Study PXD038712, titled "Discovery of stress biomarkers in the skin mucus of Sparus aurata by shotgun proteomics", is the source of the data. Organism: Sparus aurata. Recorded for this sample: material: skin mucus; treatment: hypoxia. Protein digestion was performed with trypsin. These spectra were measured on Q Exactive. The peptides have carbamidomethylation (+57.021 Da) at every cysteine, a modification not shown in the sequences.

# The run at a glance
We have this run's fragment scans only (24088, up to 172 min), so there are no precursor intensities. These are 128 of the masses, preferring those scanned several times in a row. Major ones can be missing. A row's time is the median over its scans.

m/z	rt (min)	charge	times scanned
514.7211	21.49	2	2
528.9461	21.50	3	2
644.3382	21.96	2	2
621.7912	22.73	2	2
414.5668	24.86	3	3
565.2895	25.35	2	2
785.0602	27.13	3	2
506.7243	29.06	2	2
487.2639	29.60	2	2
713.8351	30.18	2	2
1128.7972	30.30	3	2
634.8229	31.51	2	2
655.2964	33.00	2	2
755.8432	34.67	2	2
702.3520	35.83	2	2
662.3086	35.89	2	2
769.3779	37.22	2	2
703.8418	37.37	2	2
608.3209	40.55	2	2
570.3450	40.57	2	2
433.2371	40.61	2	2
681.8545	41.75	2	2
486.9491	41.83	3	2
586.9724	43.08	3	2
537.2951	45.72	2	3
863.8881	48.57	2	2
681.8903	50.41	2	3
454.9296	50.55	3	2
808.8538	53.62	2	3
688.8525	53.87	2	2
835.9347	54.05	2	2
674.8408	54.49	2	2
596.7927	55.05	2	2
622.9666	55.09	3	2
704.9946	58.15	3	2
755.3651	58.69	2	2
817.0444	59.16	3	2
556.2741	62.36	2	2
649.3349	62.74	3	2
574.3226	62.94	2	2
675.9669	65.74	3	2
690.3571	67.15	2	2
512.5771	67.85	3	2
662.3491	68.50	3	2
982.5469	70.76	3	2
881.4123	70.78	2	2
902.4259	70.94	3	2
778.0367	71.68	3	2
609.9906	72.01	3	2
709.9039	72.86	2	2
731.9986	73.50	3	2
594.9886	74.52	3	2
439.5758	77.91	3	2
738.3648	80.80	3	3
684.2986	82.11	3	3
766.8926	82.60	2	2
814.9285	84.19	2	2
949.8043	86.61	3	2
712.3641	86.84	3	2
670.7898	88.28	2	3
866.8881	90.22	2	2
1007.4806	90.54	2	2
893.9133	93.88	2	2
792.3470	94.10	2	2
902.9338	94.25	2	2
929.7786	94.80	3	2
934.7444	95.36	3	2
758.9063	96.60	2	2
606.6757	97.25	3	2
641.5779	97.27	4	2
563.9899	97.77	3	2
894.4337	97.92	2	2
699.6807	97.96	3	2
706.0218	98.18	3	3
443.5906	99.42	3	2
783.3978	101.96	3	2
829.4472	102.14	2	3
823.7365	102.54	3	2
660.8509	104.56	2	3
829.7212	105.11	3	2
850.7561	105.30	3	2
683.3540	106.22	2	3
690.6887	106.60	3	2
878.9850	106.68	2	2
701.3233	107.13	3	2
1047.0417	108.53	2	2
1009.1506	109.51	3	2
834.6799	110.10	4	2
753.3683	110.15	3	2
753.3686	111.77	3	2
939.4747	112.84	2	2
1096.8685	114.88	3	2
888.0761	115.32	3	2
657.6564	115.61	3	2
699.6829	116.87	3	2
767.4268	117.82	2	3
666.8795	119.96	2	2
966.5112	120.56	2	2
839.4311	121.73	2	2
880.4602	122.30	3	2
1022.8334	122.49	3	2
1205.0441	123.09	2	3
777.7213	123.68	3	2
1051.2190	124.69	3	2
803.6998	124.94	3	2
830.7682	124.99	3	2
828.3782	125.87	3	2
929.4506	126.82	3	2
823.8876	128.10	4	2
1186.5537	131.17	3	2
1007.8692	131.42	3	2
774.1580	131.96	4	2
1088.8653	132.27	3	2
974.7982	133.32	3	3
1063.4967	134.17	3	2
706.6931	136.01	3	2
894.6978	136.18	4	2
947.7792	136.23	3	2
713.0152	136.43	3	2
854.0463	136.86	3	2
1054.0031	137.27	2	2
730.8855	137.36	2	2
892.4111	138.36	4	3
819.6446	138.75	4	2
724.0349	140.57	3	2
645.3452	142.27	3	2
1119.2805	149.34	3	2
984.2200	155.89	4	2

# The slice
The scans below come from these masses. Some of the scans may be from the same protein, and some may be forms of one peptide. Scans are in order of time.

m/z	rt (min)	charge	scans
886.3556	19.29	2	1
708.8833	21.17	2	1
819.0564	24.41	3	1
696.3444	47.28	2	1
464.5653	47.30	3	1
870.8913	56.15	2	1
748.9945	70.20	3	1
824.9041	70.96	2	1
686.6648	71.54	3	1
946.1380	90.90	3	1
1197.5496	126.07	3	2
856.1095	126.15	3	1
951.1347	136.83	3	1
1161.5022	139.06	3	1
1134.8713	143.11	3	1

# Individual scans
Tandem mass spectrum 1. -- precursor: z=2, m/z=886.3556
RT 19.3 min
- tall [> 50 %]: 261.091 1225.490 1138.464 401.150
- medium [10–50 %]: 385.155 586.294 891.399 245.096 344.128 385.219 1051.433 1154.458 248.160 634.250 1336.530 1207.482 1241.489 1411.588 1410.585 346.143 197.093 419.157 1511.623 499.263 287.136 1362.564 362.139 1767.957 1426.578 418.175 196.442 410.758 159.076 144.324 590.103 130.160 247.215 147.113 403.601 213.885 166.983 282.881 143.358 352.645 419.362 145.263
Proposed peptide: [Acetyl]-AM[Oxidation]TGQSSCSSMSNHTK
How sure: very high
Protein: non-specific serine/threonine protein kinase (STK38, A0A671VT25)
Interpreted peaks:
147.113 y(1)+
248.160 y(2)+
385.219 y(3)+
499.263 y(4)+
586.294 y(5)+
891.399 y(8)+
1051.433 y(9)+
1138.464 y(10)+
1225.490 y(11)+
1410.585 y(13)+
1511.623 y(14)+
261.091 b(2)+
362.139 b(3)+
419.157 b(4)+
634.250 b(6)+
1207.482 y(11)-H2O+
1336.530 y(12)-NH3+
197.093 b(2)-CH4SO+
344.128 b(3)-H2O+
401.150 b(4)-H2O+
159.076 int(TG)
287.136 int(TGQ)
1411.588 y(13)+ M+1

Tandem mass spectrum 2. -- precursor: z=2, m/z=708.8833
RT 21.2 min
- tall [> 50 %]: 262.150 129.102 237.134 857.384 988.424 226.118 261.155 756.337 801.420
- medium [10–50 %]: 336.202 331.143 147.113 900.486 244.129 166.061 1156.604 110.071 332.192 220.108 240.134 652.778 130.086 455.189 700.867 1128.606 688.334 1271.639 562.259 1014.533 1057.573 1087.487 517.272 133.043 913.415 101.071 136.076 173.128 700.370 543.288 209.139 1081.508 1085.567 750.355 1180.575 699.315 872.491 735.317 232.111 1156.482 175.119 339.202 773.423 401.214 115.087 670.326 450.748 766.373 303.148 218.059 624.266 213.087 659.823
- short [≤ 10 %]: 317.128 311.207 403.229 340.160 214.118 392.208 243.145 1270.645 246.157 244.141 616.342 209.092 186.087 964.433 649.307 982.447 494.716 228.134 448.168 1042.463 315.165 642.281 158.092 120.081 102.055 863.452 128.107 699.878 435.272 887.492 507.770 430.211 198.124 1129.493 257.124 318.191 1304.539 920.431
Proposed peptide: SRANTASLVNAANK
How sure: very high
Protein: Thyroxine-binding globulin (LOC115581111, A0A671VW10)
Interpreted peaks:
147.113 y(1)+
261.155 y(2)+
332.192 y(3)+
403.229 y(4)+
517.272 y(5)+
616.342 y(6)+
887.492 y(9)+
244.141 b(2)+
688.334 b(7)+
801.420 b(8)+
401.214 b(8)++
900.486 b(9)+
450.748 b(9)++
1014.533 b(10)+
507.770 b(10)++
1085.567 b(11)+
543.288 b(11)++
1156.604 b(12)+
1270.645 b(13)+
129.102 y(1)-H2O+
130.086 y(1)-NH3+
243.145 y(2)-H2O+
244.129 y(2)-NH3+
315.165 y(3)-NH3+
670.326 b(7)-H2O+
392.208 b(8)-H2O++
773.423 a(8)+
872.491 a(9)+
1057.573 a(11)+
1128.606 a(12)+
699.878 prec-H2O++
700.370 prec-NH3++
257.124 int(NAA)
700.867 prec-NH3++ M+1

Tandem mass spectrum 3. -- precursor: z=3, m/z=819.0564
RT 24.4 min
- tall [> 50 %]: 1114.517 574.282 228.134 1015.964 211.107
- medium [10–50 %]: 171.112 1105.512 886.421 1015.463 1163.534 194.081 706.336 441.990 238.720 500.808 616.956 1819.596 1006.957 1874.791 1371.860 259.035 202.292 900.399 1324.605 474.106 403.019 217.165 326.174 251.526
Proposed peptide: VQPTPQTRENMAESPNTPNTDK
How sure: low
Protein: Protein phosphatase 1 regulatory subunit (ppp1r12c, A0A671TMA3), if the peptide is right
Interpreted peaks:
574.282 y(5)+
886.421 y(8)+
1015.463 y(18)++
1114.517 y(20)++
228.134 b(2)+
1006.957 y(18)-NH3++
1105.512 y(20)-H2O++
211.107 b(2)-NH3+
1015.964 y(18)++ M+1

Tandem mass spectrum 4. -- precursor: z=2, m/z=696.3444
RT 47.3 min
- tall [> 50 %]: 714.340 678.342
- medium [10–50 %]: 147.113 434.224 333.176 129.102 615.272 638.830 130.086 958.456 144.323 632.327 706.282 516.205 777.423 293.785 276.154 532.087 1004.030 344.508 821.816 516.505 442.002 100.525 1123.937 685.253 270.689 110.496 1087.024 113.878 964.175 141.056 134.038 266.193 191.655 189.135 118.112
Proposed peptide: DREDVVPFTGEK
How sure: very high
Protein: Tropomodulin 2 (TMOD3, A0A671XXZ7)
Interpreted peaks:
147.113 y(1)+
276.154 y(2)+
333.176 y(3)+
434.224 y(4)+
678.342 y(6)+
638.830 y(11)++
516.205 b(4)+
615.272 b(5)+
714.340 b(6)+
958.456 b(8)+
129.102 y(1)-H2O+
130.086 y(1)-NH3+

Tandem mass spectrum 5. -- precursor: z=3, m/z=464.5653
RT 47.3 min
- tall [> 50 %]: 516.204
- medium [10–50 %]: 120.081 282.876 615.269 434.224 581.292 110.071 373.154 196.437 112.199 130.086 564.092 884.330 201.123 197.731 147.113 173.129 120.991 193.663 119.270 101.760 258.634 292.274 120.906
The same neutral mass as scan 4, at another charge and at about the same time. The peaks in common include that scan's b(4)+, b(5)+, y(1)+ and y(4)+.
Proposed peptide: DREDVVPFTGEK
How sure: high
Protein: Tropomodulin 2 (TMOD3, A0A671XXZ7)
Interpreted peaks:
147.113 y(1)+
434.224 y(4)+
581.292 y(5)+
516.204 b(4)+
615.269 b(5)+
130.086 y(1)-NH3+
120.081 imm F

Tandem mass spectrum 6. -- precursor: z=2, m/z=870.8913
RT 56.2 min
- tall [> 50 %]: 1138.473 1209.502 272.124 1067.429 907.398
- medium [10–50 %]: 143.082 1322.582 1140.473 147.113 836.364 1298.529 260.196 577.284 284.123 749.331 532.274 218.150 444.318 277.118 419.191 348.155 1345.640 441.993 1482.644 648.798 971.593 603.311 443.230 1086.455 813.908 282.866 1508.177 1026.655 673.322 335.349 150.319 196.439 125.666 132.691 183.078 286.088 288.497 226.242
Proposed peptide: AAEFLAACASGDTEEAK
How sure: very high
Protein: Protein phosphatase 1 regulatory subunit (ppp1r12c, A0A671TMA3)
Interpreted peaks:
147.113 y(1)+
218.150 y(2)+
577.284 y(5)+
749.331 y(7)+
836.364 y(8)+
907.398 y(9)+
1067.429 y(10)+
1138.473 y(11)+
1209.502 y(12)+
1322.582 y(13)+
143.082 b(2)+
272.124 b(3)+
419.191 b(4)+
532.274 b(5)+
603.311 b(6)+
277.118 int(EF)
348.155 int(AEF)

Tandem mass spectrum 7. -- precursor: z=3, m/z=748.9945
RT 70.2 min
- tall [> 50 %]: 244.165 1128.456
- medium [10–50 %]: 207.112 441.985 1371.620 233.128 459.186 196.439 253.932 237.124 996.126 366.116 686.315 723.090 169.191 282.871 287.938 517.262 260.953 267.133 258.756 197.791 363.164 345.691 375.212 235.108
Proposed peptide: AYDPYTYPNDYDLHTGDPK
How sure: low
Protein: Eukaryotic translation initiation factor 3 subunit L (EIF3L, A0A671XK34), if the peptide is right
Interpreted peaks:
244.165 y(2)+
517.262 y(5)+
1371.620 y(12)+
686.315 y(12)++
235.108 b(2)+
207.112 a(2)+

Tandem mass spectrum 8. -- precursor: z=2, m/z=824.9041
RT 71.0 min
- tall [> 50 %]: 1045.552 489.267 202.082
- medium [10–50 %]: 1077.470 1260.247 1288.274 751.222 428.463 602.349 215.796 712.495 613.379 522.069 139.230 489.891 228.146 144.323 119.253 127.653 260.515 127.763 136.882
Proposed peptide: SNDSSLTEVNLN[Deamidated]NIK
How sure: low
Competing matches: SNDSSLTEVNLNN[Deamidated]IK [low]
Protein: Tropomodulin 2 (TMOD3, A0A671XXZ7), if the peptide is right
Interpreted peaks under the best match:
489.267 y(4)+
602.349 y(5)+
1045.552 y(9)+
202.082 b(2)+

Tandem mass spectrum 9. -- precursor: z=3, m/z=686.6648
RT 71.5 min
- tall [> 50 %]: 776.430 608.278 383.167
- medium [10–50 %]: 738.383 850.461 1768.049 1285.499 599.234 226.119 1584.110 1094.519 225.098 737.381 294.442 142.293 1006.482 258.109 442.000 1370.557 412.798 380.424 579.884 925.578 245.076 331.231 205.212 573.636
Proposed peptide: SHSAPQVQEDEIDQYLAK
How sure: high
Protein: Nuclear protein localization protein 4 homolog (NPLOC4, A0A671XHQ0)
Interpreted peaks:
331.231 y(3)+
737.381 y(6)+
850.461 y(7)+
225.098 b(2)+
383.167 b(4)+
608.278 b(6)+

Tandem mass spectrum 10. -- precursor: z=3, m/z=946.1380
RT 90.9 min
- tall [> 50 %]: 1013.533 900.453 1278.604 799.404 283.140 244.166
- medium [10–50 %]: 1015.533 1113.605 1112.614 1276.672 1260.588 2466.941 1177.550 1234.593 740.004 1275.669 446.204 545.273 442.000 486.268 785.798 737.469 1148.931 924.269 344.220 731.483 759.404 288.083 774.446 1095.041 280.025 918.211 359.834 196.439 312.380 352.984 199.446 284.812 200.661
Proposed peptide: DGDFLVRESGTTPGQYVLTGQQGGQPK with an M+1 precursor
How sure: high
Protein: SHC-transforming protein 1 (SHC1, A0A671WEU5)
Interpreted peaks:
244.166 y(2)+
486.268 y(5)+
799.404 y(8)+
900.453 y(9)+
1013.533 y(10)+
1112.614 y(11)+
1275.669 y(12)+
1095.041 y(21)++
288.083 b(3)+
1177.550 b(11)+
1278.604 b(12)+
1260.588 b(12)-H2O+
283.140 int(PGQ)
446.204 int(PGQY)
545.273 int(PGQYV)
1276.672 y(12)+ M+1

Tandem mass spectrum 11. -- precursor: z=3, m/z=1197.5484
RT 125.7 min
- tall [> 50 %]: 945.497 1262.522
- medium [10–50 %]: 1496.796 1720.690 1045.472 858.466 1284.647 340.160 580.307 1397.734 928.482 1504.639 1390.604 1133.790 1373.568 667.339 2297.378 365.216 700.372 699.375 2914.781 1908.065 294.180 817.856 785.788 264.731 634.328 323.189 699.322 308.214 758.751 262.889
Proposed peptide: TTGTLRDLSPQNLVDCVSENQGCGGGYMTNAFK
How sure: high
Protein: Cathepsin K (CTSK, A0A671VMA2)
Interpreted peaks:
294.180 y(2)+
365.216 y(3)+
580.307 y(5)+
1045.472 y(10)+
1262.522 y(12)+
1504.639 y(14)+
1720.690 y(16)+
858.466 b(8)+
945.497 b(9)+
1284.647 b(12)+
1397.734 b(13)+
699.375 b(13)++
1496.796 b(14)+
1373.568 y(13)-NH3+
340.160 int(PQN)
667.339 int(PQNLVD)

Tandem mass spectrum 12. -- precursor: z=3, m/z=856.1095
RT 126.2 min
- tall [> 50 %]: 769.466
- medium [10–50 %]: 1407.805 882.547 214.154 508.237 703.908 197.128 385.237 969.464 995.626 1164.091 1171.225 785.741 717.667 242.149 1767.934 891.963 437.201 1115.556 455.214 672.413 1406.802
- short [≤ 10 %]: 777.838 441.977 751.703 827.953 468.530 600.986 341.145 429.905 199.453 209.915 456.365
Proposed peptide: QLETALEEMDPENALLPAGLRQK
How sure: high
Protein: Tropomodulin 2 (TMOD3, A0A671XXZ7)
Interpreted peaks:
672.413 y(6)+
769.466 y(7)+
385.237 y(7)++
882.547 y(8)+
995.626 y(9)+
1406.802 y(13)+
703.908 y(13)++
242.149 b(2)+
455.214 b(4)-NH3+
214.154 a(2)+
341.145 int(PEN)

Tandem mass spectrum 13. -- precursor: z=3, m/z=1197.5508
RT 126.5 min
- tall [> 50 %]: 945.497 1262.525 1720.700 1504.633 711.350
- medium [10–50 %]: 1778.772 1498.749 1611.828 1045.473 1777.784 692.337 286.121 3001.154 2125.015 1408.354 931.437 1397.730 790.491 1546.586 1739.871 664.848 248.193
Same precursor as scan 11. The peaks in common include that scan's b(9)+, b(13)+, y(10)+, y(12)+, y(14)+ and y(16)+.
Proposed peptide: TTGTLRDLSPQNLVDCVSENQGCGGGYMTNAFK
How sure: high
Protein: Cathepsin K (CTSK, A0A671VMA2)
Interpreted peaks:
711.350 y(6)+
931.437 y(8)+
1045.473 y(10)+
1262.525 y(12)+
1504.633 y(14)+
1720.700 y(16)+
945.497 b(9)+
1397.730 b(13)+
1611.828 b(15)+

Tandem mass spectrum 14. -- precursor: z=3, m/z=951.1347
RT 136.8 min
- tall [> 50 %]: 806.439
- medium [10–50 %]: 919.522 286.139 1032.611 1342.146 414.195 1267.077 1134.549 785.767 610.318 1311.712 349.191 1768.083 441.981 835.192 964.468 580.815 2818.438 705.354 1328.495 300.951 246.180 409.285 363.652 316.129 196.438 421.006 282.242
Proposed peptide: VADANLNNLARPDTFYEELGSWEVK
How sure: low
Protein: Uncharacterized LOC115594137 (si:dkey-250d21.1, A0A671VPK0), if the peptide is right
Interpreted peaks:
246.180 y(2)+
705.354 y(6)+
1134.549 y(19)++
286.139 b(3)+

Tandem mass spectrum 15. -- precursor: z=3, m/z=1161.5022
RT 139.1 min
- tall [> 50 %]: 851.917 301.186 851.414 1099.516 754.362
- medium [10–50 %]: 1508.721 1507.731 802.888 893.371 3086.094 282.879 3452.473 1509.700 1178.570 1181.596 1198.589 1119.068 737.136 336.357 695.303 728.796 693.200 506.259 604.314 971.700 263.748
Proposed peptide: MAPFDGSAWEEEDDEAPPPPDVPYYNNFPGK with an M+1 precursor
How sure: low
Protein: SHC-transforming protein 1 (SHC1, A0A671WEU5), if the peptide is right
Interpreted peaks:
301.186 y(3)+
1099.516 y(9)+
1198.589 y(10)+
754.362 y(13)++
802.888 y(14)++
851.414 y(15)++
506.259 int(PPPDV)
851.917 y(15)++ M+1

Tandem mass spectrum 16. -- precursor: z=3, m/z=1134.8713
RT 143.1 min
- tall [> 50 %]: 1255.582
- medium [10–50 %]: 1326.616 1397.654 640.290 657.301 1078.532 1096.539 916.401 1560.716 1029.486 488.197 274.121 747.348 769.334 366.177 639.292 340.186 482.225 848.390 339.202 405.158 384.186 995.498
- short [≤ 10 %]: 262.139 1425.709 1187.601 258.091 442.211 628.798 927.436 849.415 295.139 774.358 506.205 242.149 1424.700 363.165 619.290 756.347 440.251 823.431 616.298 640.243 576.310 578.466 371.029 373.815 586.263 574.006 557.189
Proposed peptide: LCPAGSAPLQTPCFTLQYAAPELFESAGYDK
How sure: very high
Protein: Ribosomal protein S6 kinase (RPS6KA4, A0A671U4D1)
Interpreted peaks:
262.139 y(2)+
482.225 y(4)+
640.290 y(6)+
769.334 y(7)+
916.401 y(8)+
1029.486 y(9)+
1255.582 y(11)+
1326.616 y(12)+
1397.654 y(13)+
1560.716 y(14)+
274.121 b(2)+
442.211 b(4)+
586.263 b(6)+
657.301 b(7)+
995.498 b(10)+
1096.539 b(11)+
619.290 y(11)-H2O++
639.292 b(7)-H2O+
1078.532 b(11)-H2O+
242.149 int(LQ)
258.091 int(CP)
339.202 int(PLQ)
340.186 int(PEL)
363.165 int(QYA)
384.186 int(PAGSA)
405.158 int(PCF)
440.251 int(PLQT)
506.205 int(TPCF)
616.298 int(PELFE)
747.348 int(PCFTLQ)

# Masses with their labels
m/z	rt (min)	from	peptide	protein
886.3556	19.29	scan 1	[Acetyl]-AM[Oxidation]TGQSSCSSMSNHTK	STK38
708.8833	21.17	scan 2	SRANTASLVNAANK	Thyroxine-binding globulin (A0A671VW10)
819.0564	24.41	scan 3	VQPTPQTRENMAESPNTPNTDK (uncertain)	ppp1r12c, if the peptide is right
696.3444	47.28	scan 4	DREDVVPFTGEK	TMOD3
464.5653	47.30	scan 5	DREDVVPFTGEK	TMOD3
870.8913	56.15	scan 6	AAEFLAACASGDTEEAK	ppp1r12c
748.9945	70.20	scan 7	AYDPYTYPNDYDLHTGDPK (uncertain)	EIF3L, if the peptide is right
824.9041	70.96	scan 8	SNDSSLTEVNLN[Deamidated]NIK (only a guess)	TMOD3, if the peptide is right
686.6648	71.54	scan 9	SHSAPQVQEDEIDQYLAK	NPLOC4
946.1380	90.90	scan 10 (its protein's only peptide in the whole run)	DGDFLVRESGTTPGQYVLTGQQGGQPK with an M+1 precursor	SHC1 (rests on one peptide)
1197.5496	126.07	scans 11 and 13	TTGTLRDLSPQNLVDCVSENQGCGGGYMTNAFK	CTSK
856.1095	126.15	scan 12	QLETALEEMDPENALLPAGLRQK	TMOD3
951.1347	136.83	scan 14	VADANLNNLARPDTFYEELGSWEVK (uncertain)	si:dkey-250d21.1, if the peptide is right
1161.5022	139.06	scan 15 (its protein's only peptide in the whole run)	MAPFDGSAWEEEDDEAPPPPDVPYYNNFPGK with an M+1 precursor (uncertain)	SHC1, if the peptide is right (rests on one peptide)
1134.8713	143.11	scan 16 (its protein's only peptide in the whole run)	LCPAGSAPLQTPCFTLQYAAPELFESAGYDK	RPS6KA4 (rests on one peptide)

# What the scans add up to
- Scans 4, 5 and 12: 2 peptides of Tropomodulin 2 (TMOD3, A0A671XXZ7). These scans cover residues 31-53 and 82-93 of its 439 residues. Scan 8 may belong here too.